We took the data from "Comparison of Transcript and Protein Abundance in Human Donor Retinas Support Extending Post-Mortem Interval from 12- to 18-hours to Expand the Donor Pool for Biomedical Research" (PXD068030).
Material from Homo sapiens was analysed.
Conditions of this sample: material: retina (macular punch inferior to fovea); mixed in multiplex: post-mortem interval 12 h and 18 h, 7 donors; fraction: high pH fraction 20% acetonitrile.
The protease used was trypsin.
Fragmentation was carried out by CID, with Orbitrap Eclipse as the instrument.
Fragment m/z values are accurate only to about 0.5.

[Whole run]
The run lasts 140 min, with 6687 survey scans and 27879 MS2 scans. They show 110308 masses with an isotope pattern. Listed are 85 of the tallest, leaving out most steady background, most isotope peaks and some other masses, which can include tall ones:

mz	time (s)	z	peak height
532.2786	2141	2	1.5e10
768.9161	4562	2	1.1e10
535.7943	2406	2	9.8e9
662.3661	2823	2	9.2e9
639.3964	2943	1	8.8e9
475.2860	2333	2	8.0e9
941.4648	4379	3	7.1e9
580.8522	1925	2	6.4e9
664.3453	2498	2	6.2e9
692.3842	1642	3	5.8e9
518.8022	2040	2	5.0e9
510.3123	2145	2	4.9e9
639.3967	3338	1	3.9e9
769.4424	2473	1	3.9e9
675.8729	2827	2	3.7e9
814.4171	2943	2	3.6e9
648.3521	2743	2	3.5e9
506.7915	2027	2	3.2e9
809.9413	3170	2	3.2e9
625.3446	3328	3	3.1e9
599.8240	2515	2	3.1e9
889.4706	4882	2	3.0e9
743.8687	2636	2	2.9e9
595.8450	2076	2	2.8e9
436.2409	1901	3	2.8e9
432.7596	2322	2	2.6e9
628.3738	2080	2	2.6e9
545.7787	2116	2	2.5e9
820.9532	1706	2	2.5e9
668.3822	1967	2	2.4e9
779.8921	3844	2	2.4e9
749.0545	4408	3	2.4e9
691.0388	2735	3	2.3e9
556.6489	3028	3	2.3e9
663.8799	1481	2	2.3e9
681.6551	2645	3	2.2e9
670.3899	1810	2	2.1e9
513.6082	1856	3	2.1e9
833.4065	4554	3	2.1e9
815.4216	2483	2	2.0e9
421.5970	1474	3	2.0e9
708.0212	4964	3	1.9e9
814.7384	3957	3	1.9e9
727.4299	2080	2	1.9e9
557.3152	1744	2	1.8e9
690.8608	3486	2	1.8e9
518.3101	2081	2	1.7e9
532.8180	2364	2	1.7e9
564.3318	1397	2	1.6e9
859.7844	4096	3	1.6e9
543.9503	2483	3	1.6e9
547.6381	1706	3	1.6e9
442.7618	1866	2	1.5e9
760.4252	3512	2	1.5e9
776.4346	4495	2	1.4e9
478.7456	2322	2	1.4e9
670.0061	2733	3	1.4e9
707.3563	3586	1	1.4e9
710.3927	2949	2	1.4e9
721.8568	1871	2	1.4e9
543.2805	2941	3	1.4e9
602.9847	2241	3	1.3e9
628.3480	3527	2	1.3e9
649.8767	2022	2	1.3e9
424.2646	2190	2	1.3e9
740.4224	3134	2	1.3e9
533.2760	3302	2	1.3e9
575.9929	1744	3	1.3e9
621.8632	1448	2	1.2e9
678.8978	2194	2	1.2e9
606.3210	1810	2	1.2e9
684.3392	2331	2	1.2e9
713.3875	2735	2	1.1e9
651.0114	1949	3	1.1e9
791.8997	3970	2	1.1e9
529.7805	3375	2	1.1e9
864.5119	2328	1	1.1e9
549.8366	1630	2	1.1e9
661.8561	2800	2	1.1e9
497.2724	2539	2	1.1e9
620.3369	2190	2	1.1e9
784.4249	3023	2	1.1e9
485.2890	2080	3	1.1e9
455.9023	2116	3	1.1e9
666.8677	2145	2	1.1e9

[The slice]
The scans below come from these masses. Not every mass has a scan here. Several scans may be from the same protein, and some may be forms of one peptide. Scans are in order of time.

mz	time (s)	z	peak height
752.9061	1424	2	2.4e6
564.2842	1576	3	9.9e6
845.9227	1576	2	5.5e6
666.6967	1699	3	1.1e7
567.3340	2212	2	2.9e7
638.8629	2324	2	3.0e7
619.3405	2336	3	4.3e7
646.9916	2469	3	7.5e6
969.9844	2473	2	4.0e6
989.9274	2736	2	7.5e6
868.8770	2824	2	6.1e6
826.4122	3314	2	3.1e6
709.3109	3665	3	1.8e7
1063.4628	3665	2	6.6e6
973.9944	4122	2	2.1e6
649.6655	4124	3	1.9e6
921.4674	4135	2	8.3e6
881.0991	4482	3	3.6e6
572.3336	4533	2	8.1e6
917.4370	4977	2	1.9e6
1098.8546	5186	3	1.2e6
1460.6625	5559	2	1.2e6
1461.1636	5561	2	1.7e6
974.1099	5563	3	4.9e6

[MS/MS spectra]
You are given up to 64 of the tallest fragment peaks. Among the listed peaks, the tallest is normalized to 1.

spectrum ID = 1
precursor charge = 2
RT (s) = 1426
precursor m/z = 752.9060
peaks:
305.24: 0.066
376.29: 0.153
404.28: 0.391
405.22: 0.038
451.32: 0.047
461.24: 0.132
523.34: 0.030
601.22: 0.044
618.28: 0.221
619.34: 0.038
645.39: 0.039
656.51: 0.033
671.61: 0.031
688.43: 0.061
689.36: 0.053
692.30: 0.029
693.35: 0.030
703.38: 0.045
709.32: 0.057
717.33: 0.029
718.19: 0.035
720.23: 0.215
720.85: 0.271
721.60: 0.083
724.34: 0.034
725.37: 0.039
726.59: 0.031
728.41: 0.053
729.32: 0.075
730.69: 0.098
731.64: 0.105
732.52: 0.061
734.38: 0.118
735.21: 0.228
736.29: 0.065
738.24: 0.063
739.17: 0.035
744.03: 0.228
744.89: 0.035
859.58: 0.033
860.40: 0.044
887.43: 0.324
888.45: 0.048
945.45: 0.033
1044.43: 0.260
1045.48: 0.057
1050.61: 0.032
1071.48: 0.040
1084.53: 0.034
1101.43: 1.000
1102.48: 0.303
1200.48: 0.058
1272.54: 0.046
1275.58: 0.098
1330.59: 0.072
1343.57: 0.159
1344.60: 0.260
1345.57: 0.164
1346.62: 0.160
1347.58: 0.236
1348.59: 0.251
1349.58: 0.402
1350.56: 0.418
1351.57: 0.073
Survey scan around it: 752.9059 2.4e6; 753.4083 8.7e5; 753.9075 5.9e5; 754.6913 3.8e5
Annotated peaks: 618.28 -> y6 | 860.40 -> y8 | 1044.43 -> y10 | 1101.43 -> y11 | 404.28 -> b1 | 461.24 -> b2 | 645.39 -> b4 | 887.43 -> b6 | 1071.48 -> b8 | 1330.59 -> b11 | 601.22 -> y6-NH3 | 728.41 -> y7-H2O | 729.32 -> y7-NH3 | 1084.53 -> y11-NH3 | 376.29 -> a1 | 744.03 -> p-H2O^2 | 405.22 -> b1+i | 619.34 -> y6+i | 888.45 -> b6+i | 1045.48 -> y10+i | 1102.48 -> y11+i
Possible sequences:
1. [+304.2071]-VGPSNQPSTSAR - almost certain, 99%

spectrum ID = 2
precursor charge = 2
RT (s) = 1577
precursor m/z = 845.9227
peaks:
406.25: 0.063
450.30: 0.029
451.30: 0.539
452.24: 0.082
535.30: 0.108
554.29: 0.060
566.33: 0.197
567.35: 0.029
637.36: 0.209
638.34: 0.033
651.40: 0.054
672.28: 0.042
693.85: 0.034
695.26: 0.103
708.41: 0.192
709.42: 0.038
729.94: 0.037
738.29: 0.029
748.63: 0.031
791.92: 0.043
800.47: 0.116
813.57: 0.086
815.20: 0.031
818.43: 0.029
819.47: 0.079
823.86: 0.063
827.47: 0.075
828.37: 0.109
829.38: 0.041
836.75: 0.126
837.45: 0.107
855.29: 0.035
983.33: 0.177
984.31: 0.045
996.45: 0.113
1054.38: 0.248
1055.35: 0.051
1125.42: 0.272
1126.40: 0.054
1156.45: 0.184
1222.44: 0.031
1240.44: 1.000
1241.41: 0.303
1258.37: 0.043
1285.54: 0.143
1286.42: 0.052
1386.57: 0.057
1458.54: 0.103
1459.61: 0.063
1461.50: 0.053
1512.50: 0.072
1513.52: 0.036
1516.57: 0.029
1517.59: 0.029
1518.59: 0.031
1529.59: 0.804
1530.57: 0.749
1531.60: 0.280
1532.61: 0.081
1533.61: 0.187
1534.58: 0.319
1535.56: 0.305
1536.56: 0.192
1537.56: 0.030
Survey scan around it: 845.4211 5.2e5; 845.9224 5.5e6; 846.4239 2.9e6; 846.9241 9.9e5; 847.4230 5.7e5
Annotated peaks: 451.30 -> y1 | 566.33 -> y2 | 637.36 -> y3 | 708.41 -> y4 | 996.45 -> y6 | 1156.45 -> y7 | 1285.54 -> y8 | 406.25 -> b1 | 535.30 -> b2 | 695.26 -> b3 | 855.29 -> b4 | 983.33 -> b5 | 1054.38 -> b6 | 1125.42 -> b7 | 1240.44 -> b8 | 818.43 -> y5-H2O | 819.47 -> y5-NH3 | 1222.44 -> b8-H2O | 836.75 -> p-H2O^2 | 452.24 -> y1+i | 567.35 -> y2+i | 638.34 -> y3+i | 709.42 -> y4+i | 984.31 -> b5+i | 1055.35 -> b6+i | 1126.40 -> b7+i | 1241.41 -> b8+i | 1286.42 -> y8+i
Possible sequences:
1. [+304.2071]-TEC[+57.0215]C[+57.0215]QAADK[+304.2071] - almost certain, 99%

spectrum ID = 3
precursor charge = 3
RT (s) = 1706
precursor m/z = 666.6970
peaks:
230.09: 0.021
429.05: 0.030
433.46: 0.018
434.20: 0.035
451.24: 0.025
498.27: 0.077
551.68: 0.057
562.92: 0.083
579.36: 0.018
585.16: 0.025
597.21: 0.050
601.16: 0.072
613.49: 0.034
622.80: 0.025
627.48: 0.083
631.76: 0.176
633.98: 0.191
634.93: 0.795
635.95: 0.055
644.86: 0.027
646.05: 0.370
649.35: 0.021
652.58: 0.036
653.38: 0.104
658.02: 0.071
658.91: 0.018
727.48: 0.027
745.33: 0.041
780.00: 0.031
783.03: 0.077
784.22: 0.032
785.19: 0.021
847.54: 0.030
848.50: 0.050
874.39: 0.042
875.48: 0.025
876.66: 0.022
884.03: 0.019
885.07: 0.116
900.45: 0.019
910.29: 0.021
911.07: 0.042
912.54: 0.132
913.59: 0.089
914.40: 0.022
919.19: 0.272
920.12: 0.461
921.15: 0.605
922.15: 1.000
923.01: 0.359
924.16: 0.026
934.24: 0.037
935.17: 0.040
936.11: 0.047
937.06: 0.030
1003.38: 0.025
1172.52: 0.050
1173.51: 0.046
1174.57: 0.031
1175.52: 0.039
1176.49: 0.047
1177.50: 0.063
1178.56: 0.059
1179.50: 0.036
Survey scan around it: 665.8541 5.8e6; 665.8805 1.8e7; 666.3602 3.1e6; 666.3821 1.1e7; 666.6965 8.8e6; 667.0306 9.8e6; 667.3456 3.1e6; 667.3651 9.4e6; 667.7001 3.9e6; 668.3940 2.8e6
Annotated peaks: 745.33 -> y7 | 874.39 -> y8 | 1003.38 -> y9 | 783.03 -> y11^2 | 434.20 -> b1 | 562.92 -> b4^2 | 627.48 -> b5^2 | 912.54 -> b11^2 | 875.48 -> y8+i
Possible sequences:
1. [+304.2071]-EK[+304.2071]EEESLNQGAR - highly likely, 90%

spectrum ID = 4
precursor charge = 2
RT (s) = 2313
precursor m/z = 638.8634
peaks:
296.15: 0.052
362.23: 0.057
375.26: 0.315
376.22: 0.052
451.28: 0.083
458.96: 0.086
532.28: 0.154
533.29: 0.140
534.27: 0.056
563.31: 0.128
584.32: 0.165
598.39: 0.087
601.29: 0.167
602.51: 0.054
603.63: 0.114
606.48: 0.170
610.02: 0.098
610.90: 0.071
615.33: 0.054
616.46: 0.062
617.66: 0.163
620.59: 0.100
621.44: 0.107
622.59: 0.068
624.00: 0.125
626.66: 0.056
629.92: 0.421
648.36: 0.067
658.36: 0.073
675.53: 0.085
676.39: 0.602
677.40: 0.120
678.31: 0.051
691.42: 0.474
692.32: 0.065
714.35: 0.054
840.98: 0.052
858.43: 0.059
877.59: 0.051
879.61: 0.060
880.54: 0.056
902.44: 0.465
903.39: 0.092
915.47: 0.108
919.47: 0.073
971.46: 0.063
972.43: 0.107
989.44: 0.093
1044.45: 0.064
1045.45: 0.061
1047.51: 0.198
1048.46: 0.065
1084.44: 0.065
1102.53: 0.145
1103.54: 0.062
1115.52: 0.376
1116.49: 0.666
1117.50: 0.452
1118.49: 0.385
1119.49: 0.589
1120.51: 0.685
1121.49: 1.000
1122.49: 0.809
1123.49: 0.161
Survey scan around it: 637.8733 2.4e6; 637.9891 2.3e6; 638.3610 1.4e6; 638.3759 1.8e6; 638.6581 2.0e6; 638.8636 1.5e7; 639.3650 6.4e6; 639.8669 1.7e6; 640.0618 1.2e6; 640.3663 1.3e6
Annotated peaks: 375.26 -> y3 | 601.29 -> y5 | 714.35 -> y6 | 858.43 -> y8 | 915.47 -> y9 | 362.23 -> b1 | 563.31 -> b4 | 676.39 -> b5 | 902.44 -> b7 | 989.44 -> b8 | 1102.53 -> b9 | 584.32 -> y5-NH3 | 658.36 -> b5-H2O | 971.46 -> b8-H2O | 648.36 -> a5 | 629.92 -> p-H2O^2 | 376.22 -> y3+i | 677.40 -> b5+i | 903.39 -> b7+i | 1103.54 -> b9+i
Possible sequences:
1. [+304.2071]-GGGSLPESLR - almost certain, 99%

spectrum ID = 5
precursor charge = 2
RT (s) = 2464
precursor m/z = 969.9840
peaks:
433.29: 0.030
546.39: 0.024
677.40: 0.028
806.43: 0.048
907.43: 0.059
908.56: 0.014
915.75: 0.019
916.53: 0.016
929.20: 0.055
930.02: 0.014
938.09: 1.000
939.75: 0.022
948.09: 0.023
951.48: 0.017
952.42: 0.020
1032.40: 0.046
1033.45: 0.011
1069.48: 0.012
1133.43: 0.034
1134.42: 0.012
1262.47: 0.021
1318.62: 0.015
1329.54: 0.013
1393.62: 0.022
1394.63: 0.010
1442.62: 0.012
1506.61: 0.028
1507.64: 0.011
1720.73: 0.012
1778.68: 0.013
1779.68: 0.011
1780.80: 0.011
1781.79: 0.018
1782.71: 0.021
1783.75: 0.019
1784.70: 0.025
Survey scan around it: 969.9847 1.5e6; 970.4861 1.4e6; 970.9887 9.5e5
Annotated peaks: 1032.40 -> y9 | 1133.43 -> y10 | 1262.47 -> y11 | 1393.62 -> y12 | 1506.61 -> y13 | 433.29 -> b1 | 546.39 -> b2 | 677.40 -> b3 | 806.43 -> b4 | 907.43 -> b5 | 1318.62 -> b9 | 908.56 -> b5+i | 1033.45 -> y9+i | 1134.42 -> y10+i | 1394.63 -> y12+i | 1507.64 -> y13+i
Possible sequences:
1. [+304.2071]-QLMETPANEM[+15.9949]TPTR - highly likely, 90%

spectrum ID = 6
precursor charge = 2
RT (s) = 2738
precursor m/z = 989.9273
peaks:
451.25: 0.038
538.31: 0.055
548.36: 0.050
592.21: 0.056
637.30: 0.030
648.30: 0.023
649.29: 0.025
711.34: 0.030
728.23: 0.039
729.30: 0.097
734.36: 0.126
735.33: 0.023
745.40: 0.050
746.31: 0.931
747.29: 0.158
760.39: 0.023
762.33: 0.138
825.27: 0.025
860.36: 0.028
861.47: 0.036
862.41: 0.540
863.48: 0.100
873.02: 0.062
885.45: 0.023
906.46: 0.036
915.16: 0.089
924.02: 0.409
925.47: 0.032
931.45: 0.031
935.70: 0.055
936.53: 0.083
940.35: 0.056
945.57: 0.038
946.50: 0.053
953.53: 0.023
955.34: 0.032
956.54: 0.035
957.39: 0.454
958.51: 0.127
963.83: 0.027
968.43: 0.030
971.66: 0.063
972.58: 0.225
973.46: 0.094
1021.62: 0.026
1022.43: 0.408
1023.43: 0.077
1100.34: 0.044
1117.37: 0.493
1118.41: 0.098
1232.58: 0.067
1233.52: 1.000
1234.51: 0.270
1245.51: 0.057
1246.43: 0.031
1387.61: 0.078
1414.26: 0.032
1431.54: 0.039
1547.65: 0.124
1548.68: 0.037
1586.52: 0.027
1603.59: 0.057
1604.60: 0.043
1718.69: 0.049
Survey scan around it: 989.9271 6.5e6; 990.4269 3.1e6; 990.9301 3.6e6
Annotated peaks: 592.21 -> y5 | 649.29 -> y6 | 746.31 -> y7 | 860.36 -> y8 | 957.39 -> y9 | 1117.37 -> y10 | 1245.51 -> y11 | 1431.54 -> y12 | 1603.59 -> y14 | 548.36 -> b3 | 734.36 -> b4 | 862.41 -> b5 | 1022.43 -> b6 | 1233.52 -> b8 | 1387.61 -> b10 | 1547.65 -> b11 | 1718.69 -> b13 | 728.23 -> y7-H2O | 729.30 -> y7-NH3 | 940.35 -> y9-NH3 | 1100.34 -> y10-NH3 | 735.33 -> b4+i | 747.29 -> y7+i | 863.48 -> b5+i | 958.51 -> y9+i | 1023.43 -> b6+i | 1118.41 -> y10+i | 1234.51 -> b8+i | 1246.43 -> y11+i | 1548.68 -> b11+i
Possible sequences:
1. [+304.2071]-AGDWQC[+57.0215]PNPGC[+57.0215]GNQN - almost certain, 99%

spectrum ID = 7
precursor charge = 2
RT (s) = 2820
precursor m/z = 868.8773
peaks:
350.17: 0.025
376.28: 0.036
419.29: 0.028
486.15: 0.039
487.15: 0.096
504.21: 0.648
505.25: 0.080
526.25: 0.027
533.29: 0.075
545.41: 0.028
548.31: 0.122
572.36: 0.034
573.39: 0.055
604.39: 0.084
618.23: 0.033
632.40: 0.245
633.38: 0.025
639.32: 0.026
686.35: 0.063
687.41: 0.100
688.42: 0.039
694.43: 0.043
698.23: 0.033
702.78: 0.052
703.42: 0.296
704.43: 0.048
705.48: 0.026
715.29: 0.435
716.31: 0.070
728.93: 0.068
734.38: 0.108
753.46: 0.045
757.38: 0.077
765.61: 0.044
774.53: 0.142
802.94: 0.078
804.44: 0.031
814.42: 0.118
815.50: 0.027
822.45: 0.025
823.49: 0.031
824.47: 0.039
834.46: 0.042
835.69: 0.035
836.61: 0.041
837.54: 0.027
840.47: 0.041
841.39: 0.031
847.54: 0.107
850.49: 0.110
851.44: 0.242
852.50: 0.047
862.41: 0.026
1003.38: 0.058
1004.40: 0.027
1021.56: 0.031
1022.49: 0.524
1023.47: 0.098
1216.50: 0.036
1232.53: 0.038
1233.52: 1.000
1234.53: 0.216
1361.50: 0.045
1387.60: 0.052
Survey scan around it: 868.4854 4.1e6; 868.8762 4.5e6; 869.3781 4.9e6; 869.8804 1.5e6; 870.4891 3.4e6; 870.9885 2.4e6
Compared with scan 6, the neutral mass is about 242.10 Da lighter. The peaks in common include that scan's b3, b4, b5, b6, b8 and b10. Shifted by that mass: that scan's y5 to 350.17 (y3 here), y7 to 504.21 (y5 here), y8 to 618.23 (y6 here), y9 to 715.29 (y7 here), y11 to 1003.38 (y9 here).
Annotated peaks: 350.17 -> y3 | 504.21 -> y5 | 618.23 -> y6 | 715.29 -> y7 | 1003.38 -> y9 | 1361.50 -> y12 | 376.28 -> b1 | 548.31 -> b3 | 734.38 -> b4 | 862.41 -> b5 | 1022.49 -> b6 | 1233.52 -> b8 | 1387.60 -> b10 | 486.15 -> y5-H2O | 487.15 -> y5-NH3 | 698.23 -> y7-NH3 | 1216.50 -> b8-NH3 | 834.46 -> a5 | 505.25 -> y5+i | 1023.47 -> b6+i | 1234.53 -> b8+i
Possible sequences:
1. [+304.2071]-AGDWQC[+57.0215]PNPGC[+57.0215]GN - almost certain, 99%

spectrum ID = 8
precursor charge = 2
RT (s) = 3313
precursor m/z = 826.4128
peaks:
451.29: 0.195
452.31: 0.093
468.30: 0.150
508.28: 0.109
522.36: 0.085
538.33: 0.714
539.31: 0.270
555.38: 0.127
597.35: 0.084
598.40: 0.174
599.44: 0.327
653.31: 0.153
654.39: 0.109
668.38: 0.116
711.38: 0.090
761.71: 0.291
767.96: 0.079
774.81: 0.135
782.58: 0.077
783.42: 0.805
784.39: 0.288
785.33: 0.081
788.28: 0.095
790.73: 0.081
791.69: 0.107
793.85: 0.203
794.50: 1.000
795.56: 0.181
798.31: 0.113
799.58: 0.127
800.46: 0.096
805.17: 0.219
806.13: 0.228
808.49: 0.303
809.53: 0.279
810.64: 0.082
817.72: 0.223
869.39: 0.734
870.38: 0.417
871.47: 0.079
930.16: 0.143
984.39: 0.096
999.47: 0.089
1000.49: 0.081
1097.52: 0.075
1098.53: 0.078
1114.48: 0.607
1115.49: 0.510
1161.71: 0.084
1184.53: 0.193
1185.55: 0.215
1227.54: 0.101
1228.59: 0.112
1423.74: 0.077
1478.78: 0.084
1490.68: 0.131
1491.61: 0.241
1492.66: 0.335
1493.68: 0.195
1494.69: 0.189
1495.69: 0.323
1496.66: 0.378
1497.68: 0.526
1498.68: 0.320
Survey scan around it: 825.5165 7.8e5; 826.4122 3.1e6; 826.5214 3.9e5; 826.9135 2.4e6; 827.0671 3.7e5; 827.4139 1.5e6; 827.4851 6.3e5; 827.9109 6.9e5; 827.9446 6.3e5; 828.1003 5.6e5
Annotated peaks: 538.33 -> y4 | 653.31 -> y5 | 869.39 -> y7 | 984.39 -> y8 | 1097.52 -> y9 | 1184.53 -> y10 | 468.30 -> b1 | 555.38 -> b2 | 668.38 -> b3 | 783.42 -> b4 | 999.47 -> b6 | 1114.48 -> b7 | 1227.54 -> b8 | 539.31 -> y4+i | 784.39 -> b4+i | 1115.49 -> b7+i
Possible sequences:
1. [+304.2071]-YSLDSEDLYSR - almost certain, 99%

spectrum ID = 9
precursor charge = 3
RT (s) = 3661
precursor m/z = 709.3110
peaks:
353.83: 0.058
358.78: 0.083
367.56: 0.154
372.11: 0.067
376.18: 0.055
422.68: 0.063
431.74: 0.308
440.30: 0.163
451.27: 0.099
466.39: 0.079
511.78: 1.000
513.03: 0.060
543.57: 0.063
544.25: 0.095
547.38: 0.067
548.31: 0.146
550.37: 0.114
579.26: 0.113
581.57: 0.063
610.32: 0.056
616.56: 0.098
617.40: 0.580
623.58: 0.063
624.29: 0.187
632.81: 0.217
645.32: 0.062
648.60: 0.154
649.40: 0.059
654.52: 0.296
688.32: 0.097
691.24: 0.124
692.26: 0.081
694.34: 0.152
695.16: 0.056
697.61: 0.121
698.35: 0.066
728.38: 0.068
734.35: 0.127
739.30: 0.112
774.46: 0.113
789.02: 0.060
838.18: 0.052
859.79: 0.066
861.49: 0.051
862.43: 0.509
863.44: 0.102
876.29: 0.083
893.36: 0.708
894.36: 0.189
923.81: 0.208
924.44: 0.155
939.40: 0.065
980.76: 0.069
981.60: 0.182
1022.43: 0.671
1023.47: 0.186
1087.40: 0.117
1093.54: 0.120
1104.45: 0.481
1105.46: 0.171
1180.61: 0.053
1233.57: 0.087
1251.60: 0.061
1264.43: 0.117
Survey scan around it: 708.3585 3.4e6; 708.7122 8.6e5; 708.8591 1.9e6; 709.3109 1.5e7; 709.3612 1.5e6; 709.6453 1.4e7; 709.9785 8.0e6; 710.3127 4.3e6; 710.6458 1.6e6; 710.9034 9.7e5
Relative to scan 6, the neutral mass is about 147.07 Da heavier. The peaks in common include scan 6's b3, b4, b5, b6 and b8. Shifted by that mass: scan 6's y5 to 739.30 (y6 here), y7 to 893.36 (y8 here), y9 to 1104.45 (y10 here), y10 to 1264.43 (y11 here).
Annotated peaks: 579.26 -> y5 | 739.30 -> y6 | 893.36 -> y8 | 1104.45 -> y10 | 1264.43 -> y11 | 376.18 -> b1 | 548.31 -> b3 | 734.35 -> b4 | 862.43 -> b5 | 431.74 -> b5^2 | 1022.43 -> b6 | 511.78 -> b6^2 | 1233.57 -> b8 | 617.40 -> b8^2 | 694.34 -> b10^2 | 774.46 -> b11^2 | 859.79 -> b13^2 | 923.81 -> b14^2 | 876.29 -> y8-NH3 | 1087.40 -> y10-NH3 | 863.44 -> b5+i | 894.36 -> y8+i | 1023.47 -> b6+i | 1105.46 -> y10+i
Possible sequences:
1. [+304.2071]-AGDWQC[+57.0215]PNPGC[+57.0215]GNQNF - almost certain, 99%

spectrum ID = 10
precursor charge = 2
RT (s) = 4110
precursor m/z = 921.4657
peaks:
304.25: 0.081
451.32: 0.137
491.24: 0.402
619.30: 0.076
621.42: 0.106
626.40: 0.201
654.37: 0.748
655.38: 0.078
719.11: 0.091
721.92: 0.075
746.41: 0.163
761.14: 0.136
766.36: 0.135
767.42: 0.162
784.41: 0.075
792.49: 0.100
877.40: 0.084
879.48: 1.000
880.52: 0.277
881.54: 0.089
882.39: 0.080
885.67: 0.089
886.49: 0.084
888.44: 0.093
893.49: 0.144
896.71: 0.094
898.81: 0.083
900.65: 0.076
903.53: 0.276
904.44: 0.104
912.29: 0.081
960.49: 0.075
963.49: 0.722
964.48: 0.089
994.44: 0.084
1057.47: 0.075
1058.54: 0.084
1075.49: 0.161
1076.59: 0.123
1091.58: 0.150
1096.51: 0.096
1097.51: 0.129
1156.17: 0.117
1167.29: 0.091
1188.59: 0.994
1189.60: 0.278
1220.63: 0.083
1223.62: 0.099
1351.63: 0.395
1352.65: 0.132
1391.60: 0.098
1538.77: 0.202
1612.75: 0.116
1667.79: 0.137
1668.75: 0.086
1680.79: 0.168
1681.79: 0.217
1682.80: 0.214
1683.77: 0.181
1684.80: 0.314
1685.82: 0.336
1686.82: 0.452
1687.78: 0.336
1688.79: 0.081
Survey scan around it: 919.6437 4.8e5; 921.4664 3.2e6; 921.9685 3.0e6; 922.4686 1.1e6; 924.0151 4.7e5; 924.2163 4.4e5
Annotated peaks: 304.25 -> y2 | 619.30 -> y5 | 766.36 -> y6 | 879.48 -> y7 | 994.44 -> y8 | 1091.58 -> y9 | 1188.59 -> y10 | 1351.63 -> y11 | 491.24 -> b2 | 654.37 -> b3 | 963.49 -> b6 | 1076.59 -> b7 | 1223.62 -> b8 | 1538.77 -> b11 | 1667.79 -> b12 | 1058.54 -> b7-H2O | 626.40 -> a3 | 912.29 -> p-H2O^2 | 655.38 -> b3+i | 880.52 -> y7+i | 964.48 -> b6+i | 1189.60 -> y10+i | 1352.65 -> y11+i | 1668.75 -> b12+i
Possible sequences:
1. [+304.2071]-GEYPPDLFSVEER - almost certain, 99%

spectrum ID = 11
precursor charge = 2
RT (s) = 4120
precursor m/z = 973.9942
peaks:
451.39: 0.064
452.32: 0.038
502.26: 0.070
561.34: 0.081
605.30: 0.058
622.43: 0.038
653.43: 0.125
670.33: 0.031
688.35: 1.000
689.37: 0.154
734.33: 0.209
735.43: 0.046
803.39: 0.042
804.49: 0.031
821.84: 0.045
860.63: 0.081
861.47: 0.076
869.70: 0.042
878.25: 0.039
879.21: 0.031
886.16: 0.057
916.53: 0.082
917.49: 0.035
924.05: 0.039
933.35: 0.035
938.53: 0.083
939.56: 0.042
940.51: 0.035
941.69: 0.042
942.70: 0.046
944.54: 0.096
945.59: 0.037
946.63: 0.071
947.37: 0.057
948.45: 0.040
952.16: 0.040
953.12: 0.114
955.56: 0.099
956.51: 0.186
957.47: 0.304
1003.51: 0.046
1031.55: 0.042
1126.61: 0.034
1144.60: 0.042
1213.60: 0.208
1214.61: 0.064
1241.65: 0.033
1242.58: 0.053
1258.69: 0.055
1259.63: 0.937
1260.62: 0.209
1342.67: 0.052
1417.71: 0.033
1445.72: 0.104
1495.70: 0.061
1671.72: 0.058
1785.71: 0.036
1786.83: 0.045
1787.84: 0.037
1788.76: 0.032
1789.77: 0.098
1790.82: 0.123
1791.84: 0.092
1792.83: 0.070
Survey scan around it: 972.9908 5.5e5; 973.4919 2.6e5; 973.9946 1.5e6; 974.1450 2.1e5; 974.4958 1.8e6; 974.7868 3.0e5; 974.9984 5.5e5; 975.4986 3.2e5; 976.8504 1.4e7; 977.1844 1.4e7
Annotated peaks: 502.26 -> y4 | 688.35 -> y5 | 1213.60 -> y10 | 1342.67 -> y11 | 605.30 -> b3 | 734.33 -> b4 | 944.54 -> b6 | 1031.55 -> b7 | 1144.60 -> b8 | 1259.63 -> b9 | 1445.72 -> b10 | 1671.72 -> b12 | 670.33 -> y5-H2O | 1126.61 -> b8-H2O | 1241.65 -> b9-H2O | 1242.58 -> b9-NH3 | 1417.71 -> a10 | 916.53 -> y7 or a6 | 689.37 -> y5+i | 735.43 -> b4+i | 945.59 -> b6+i | 1214.61 -> y10+i | 1260.62 -> b9+i
Possible sequences:
1. [+304.2071]-GNEEPLSLDWPETR - almost certain, 99%

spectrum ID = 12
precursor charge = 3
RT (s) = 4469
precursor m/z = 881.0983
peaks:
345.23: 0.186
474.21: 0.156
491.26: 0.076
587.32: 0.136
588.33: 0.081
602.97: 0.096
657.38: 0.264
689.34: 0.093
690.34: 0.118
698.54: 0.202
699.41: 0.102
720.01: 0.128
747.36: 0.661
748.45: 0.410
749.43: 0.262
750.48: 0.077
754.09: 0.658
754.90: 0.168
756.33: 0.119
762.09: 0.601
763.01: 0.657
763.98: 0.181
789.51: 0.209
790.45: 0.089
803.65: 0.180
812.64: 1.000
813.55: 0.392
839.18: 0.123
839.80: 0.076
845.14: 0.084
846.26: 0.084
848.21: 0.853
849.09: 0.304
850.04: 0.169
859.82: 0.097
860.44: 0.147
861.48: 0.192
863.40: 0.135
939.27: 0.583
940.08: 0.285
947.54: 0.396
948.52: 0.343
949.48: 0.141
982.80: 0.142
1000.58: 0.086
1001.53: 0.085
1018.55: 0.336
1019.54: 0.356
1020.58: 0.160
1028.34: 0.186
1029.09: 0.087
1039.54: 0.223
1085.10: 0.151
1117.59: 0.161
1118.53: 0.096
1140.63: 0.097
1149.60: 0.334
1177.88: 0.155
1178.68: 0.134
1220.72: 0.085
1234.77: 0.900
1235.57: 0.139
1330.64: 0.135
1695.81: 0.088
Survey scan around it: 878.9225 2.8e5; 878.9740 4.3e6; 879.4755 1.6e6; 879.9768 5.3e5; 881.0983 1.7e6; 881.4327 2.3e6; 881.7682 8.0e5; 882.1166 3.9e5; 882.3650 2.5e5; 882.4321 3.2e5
Annotated peaks: 345.23 -> y3 | 474.21 -> y4 | 587.32 -> y5 | 747.36 -> y6 | 860.44 -> y7 | 947.54 -> y8 | 1018.55 -> y9 | 1117.59 -> y10 | 491.26 -> b2 | 698.54 -> b10^2 | 763.01 -> b11^2 | 812.64 -> b12^2 | 848.21 -> b13^2 | 1028.34 -> b16^2 | 1177.88 -> b19^2 | 1000.58 -> y9-H2O | 1330.64 -> y12-NH3 | 689.34 -> b10-H2O^2 | 754.09 -> b11-H2O^2 | 839.80 -> b13-NH3^2 | 939.27 -> b15-H2O^2 | 789.51 -> b5 or y14^2 | 748.45 -> y6+i | 1118.53 -> y10+i
Possible sequences:
1. [+304.2071]-SVGLQDC[+57.0215]DDTEVASLC[+57.0215]LEGIR - highly likely, 90%

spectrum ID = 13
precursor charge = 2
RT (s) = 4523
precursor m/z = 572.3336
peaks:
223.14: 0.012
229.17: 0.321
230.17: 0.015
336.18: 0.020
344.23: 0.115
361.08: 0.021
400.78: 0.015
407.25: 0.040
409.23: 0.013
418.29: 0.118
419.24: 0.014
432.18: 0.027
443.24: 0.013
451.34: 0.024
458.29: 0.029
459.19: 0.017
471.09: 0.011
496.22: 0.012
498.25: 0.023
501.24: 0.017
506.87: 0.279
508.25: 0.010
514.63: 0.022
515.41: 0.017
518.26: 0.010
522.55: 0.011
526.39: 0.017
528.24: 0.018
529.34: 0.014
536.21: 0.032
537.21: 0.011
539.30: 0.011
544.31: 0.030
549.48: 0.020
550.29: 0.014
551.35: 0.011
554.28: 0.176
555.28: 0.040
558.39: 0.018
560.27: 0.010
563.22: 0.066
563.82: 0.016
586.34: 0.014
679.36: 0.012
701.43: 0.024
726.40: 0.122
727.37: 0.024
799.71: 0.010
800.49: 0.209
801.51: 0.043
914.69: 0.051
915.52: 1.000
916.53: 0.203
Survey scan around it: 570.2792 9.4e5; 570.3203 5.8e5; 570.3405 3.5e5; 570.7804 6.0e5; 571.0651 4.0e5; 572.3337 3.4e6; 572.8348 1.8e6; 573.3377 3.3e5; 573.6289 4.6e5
Annotated peaks: 229.17 -> y2 | 344.23 -> y3 | 726.40 -> y7 | 418.29 -> b1 | 701.43 -> b4 | 800.49 -> b5 | 915.52 -> b6 | 419.24 -> b1+i | 727.37 -> y7+i | 801.51 -> b5+i | 916.53 -> b6+i
Possible sequences:
1. [+304.2071]-IPADVDPL - almost certain, 99%

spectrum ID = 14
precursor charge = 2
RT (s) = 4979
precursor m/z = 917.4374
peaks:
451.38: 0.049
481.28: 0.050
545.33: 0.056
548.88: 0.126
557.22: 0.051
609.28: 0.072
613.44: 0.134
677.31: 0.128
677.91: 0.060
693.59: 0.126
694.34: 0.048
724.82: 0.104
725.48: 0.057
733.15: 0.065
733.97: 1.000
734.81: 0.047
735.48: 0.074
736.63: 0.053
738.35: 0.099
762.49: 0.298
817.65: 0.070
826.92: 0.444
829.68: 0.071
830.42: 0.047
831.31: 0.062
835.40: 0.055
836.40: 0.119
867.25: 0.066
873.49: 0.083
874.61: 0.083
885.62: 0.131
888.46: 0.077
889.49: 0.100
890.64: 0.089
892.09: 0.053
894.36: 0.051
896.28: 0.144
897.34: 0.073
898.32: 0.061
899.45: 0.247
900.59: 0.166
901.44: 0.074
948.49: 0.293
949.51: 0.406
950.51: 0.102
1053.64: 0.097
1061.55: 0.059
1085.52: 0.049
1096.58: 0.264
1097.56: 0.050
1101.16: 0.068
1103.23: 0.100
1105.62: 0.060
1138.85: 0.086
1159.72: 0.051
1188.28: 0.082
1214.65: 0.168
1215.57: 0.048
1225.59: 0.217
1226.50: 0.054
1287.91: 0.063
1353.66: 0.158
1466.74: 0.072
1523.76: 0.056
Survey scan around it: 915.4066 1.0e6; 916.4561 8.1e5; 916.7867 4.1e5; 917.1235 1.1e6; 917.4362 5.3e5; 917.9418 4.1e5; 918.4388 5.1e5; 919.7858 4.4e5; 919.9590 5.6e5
Annotated peaks: 481.28 -> y4 | 609.28 -> y5 | 738.35 -> y6 | 836.40 -> b4 | 949.51 -> b5 | 1096.58 -> b6 | 1225.59 -> b7 | 1353.66 -> b8 | 1466.74 -> b9 | 1523.76 -> b10 | 950.51 -> b5+i | 1097.56 -> b6+i | 1226.50 -> b7+i
Possible sequences:
1. [+304.2071]-QNC[+57.0215]ELFEQLGEY - almost certain, 99%

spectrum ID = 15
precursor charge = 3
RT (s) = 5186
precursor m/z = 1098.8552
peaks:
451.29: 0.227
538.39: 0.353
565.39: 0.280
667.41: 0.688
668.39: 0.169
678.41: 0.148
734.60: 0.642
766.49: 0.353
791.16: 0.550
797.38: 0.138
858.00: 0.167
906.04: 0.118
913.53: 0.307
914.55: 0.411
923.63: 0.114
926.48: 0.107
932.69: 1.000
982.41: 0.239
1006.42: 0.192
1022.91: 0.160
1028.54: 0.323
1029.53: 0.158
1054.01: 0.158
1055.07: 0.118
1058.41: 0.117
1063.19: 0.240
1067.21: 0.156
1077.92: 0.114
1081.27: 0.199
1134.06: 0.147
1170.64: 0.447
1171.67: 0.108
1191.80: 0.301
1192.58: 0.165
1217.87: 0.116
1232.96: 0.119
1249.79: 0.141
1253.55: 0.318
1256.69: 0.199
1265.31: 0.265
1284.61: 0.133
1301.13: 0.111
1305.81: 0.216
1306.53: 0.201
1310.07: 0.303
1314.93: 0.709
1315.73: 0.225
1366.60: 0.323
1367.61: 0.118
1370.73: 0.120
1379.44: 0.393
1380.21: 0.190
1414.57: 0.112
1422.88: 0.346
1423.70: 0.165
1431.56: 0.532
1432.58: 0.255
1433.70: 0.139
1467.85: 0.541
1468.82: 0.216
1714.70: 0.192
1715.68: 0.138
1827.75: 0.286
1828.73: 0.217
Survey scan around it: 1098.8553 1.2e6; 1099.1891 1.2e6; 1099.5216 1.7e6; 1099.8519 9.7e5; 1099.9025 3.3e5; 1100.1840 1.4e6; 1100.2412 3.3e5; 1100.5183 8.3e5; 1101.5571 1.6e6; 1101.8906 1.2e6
Annotated peaks: 451.29 -> y1 | 538.39 -> y2 | 667.41 -> y3 | 766.49 -> y4 | 913.53 -> y5 | 1028.54 -> y6 | 1170.64 -> y8 | 1370.73 -> y10 | 1467.85 -> y11 | 734.60 -> y11^2 | 791.16 -> y12^2 | 932.69 -> y15^2 | 1249.79 -> y20^2 | 797.38 -> b7 | 926.48 -> b8 | 1284.61 -> b11 | 1431.56 -> b12 | 1714.70 -> b15 | 858.00 -> b15^2 | 1827.75 -> b16 | 914.55 -> b16^2 | 1063.19 -> b19^2 | 1134.06 -> b21^2 | 1191.80 -> b22^2 | 1265.31 -> b23^2 | 1314.93 -> b24^2 | 1379.44 -> b25^2 | 1422.88 -> b26^2 | 923.63 -> y15-H2O^2 | 1414.57 -> b12-NH3 | 1054.01 -> b19-H2O^2 | 1305.81 -> b24-H2O^2 | 1006.42 -> b18^2 or y16^2 | 668.39 -> y3+i | 1029.53 -> y6+i | 1171.67 -> y8+i | 1432.58 -> b12+i | 1468.82 -> y11+i | 1715.68 -> b15+i | 1828.73 -> b16+i
Possible sequences:
1. SHC[+57.0215]IAEVENDEM[+15.9949]PADLPSLAADFVESK[+304.2071] - almost certain, 98%

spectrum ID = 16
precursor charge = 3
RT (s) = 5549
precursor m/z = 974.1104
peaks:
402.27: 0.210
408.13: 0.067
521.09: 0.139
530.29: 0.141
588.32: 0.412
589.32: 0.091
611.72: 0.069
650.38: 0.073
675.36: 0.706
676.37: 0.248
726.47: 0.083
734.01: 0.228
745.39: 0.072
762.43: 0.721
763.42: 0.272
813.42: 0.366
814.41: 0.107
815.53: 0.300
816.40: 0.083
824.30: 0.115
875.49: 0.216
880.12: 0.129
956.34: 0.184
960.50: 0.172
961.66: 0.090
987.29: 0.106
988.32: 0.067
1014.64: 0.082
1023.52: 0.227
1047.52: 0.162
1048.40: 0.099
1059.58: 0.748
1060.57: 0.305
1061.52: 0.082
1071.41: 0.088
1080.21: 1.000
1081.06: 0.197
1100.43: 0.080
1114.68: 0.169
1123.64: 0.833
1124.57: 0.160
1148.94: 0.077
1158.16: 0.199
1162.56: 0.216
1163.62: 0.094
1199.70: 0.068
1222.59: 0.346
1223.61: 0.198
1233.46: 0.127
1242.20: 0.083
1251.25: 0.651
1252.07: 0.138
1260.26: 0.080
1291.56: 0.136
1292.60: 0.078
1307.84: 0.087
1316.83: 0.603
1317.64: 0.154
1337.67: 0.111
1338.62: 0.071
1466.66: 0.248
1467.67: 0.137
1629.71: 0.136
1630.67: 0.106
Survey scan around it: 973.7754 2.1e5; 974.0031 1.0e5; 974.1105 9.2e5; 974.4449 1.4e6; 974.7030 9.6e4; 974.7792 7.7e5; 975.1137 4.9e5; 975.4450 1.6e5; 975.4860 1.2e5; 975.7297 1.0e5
Annotated peaks: 402.27 -> y3 | 588.32 -> y4 | 675.36 -> y5 | 762.43 -> y6 | 875.49 -> y7 | 1047.52 -> y9 | 1162.56 -> y10 | 1291.56 -> y11 | 1251.25 -> y20^2 | 650.38 -> b3 | 813.42 -> b4 | 960.50 -> b5 | 1059.58 -> b6 | 530.29 -> b6^2 | 1222.59 -> b7 | 611.72 -> b7^2 | 1337.67 -> b8 | 1466.66 -> b9 | 734.01 -> b9^2 | 1629.71 -> b10 | 815.53 -> b10^2 | 880.12 -> b11^2 | 1023.52 -> b14^2 | 1080.21 -> b15^2 | 1123.64 -> b16^2 | 1260.26 -> b18^2 | 1316.83 -> b19^2 | 745.39 -> y6-NH3 | 1242.20 -> y20-H2O^2 | 1014.64 -> b14-H2O^2 | 1114.68 -> b16-H2O^2 | 1158.16 -> b17-H2O^2 | 589.32 -> y4+i | 676.37 -> y5+i | 763.42 -> y6+i | 814.41 -> b4+i | 961.66 -> b5+i | 1048.40 -> y9+i | 1060.57 -> b6+i | 1163.62 -> y10+i | 1223.61 -> b7+i | 1292.60 -> y11+i | 1338.62 -> b8+i | 1467.67 -> b9+i | 1630.67 -> b10+i
Possible sequences:
1. [+304.2071]-DETYFVYDEYEDGDLSSWINR - almost certain, 99%

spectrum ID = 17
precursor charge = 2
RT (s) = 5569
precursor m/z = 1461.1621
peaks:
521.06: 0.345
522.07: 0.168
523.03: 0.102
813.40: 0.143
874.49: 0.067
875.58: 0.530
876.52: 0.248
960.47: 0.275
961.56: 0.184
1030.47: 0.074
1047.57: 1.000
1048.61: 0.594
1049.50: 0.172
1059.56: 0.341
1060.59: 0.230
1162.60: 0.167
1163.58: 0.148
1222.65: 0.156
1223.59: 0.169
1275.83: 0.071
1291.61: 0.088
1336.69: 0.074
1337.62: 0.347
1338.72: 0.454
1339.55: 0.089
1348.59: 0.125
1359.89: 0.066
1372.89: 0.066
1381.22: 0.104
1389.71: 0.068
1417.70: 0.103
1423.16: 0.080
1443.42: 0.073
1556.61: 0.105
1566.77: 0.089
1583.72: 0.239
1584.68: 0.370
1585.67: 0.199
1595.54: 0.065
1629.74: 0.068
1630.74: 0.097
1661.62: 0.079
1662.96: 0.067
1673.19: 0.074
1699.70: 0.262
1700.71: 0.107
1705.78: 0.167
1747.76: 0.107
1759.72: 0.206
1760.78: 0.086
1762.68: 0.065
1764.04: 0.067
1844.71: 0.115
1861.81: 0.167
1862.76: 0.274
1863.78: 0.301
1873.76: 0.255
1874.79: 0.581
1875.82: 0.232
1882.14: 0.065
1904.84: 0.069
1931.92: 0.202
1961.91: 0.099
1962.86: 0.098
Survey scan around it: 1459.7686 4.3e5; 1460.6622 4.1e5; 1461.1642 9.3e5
Annotated peaks: 875.58 -> y7 | 1047.57 -> y9 | 1162.60 -> y10 | 1291.61 -> y11 | 1583.72 -> y13 | 1861.81 -> y15 | 813.40 -> b4 | 960.47 -> b5 | 1059.56 -> b6 | 1222.65 -> b7 | 1337.62 -> b8 | 1629.74 -> b10 | 1873.76 -> b12 | 1030.47 -> y9-NH3 | 1566.77 -> y13-NH3 | 1844.71 -> y15-NH3 | 876.52 -> y7+i | 961.56 -> b5+i | 1048.61 -> y9+i | 1060.59 -> b6+i | 1163.58 -> y10+i
Possible sequences:
1. [+304.2071]-DETYFVYDEYEDGDLSSWINR with an M+1 precursor - highly likely, 85%

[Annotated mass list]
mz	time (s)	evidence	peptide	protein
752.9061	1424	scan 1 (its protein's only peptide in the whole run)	[+304.2071]-VGPSNQPSTSAR	UHRF2 (rests on one peptide)
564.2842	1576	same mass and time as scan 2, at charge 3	[+304.2071]-TEC[+57.0215]C[+57.0215]QAADK[+304.2071]	ALB
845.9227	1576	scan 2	[+304.2071]-TEC[+57.0215]C[+57.0215]QAADK[+304.2071]	ALB
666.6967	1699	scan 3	[+304.2071]-EK[+304.2071]EEESLNQGAR	SLC24A1
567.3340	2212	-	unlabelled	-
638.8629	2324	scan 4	[+304.2071]-GGGSLPESLR	GALE
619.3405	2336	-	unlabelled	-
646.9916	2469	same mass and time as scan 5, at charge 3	[+304.2071]-QLMETPANEM[+15.9949]TPTR	LAP3
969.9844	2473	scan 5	[+304.2071]-QLMETPANEM[+15.9949]TPTR	LAP3
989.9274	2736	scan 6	[+304.2071]-AGDWQC[+57.0215]PNPGC[+57.0215]GNQN	EWSR1
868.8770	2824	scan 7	[+304.2071]-AGDWQC[+57.0215]PNPGC[+57.0215]GN	EWSR1
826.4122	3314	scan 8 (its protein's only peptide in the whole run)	[+304.2071]-YSLDSEDLYSR	SHANK2 (rests on one peptide)
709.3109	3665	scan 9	[+304.2071]-AGDWQC[+57.0215]PNPGC[+57.0215]GNQNF	EWSR1
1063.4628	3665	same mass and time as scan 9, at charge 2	[+304.2071]-AGDWQC[+57.0215]PNPGC[+57.0215]GNQNF	EWSR1
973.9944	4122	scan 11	[+304.2071]-GNEEPLSLDWPETR	SLC24A1
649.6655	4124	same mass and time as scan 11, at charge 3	[+304.2071]-GNEEPLSLDWPETR	SLC24A1
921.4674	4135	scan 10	[+304.2071]-GEYPPDLFSVEER	SLC24A1
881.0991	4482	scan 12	[+304.2071]-SVGLQDC[+57.0215]DDTEVASLC[+57.0215]LEGIR	ARFGEF1
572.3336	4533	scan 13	[+304.2071]-IPADVDPL	CRYAB
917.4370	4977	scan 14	[+304.2071]-QNC[+57.0215]ELFEQLGEY	ALB
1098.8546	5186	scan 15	SHC[+57.0215]IAEVENDEM[+15.9949]PADLPSLAADFVESK[+304.2071]	ALB
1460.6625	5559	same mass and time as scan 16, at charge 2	[+304.2071]-DETYFVYDEYEDGDLSSWINR	TMX3
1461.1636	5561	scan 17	[+304.2071]-DETYFVYDEYEDGDLSSWINR with an M+1 precursor	TMX3
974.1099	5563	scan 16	[+304.2071]-DETYFVYDEYEDGDLSSWINR	TMX3

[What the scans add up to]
- Scans 2, 14 and 15: 3 peptides of Albumin (ALB, P02768). These scans cover residues 190-198, 311-337 and 414-425 of its 609 residues.
- Scans 3, 10 and 11: 3 peptides of Sodium/potassium/calcium exchanger 1 (SLC24A1, O60721). These scans cover residues 438-450, 690-701 and 892-905 of its 1099 residues.
- Scans 6, 7 and 9: 3 peptides of RNA-binding protein EWS (EWSR1, Q01844). These scans cover residues 519-534 of its 656 residues.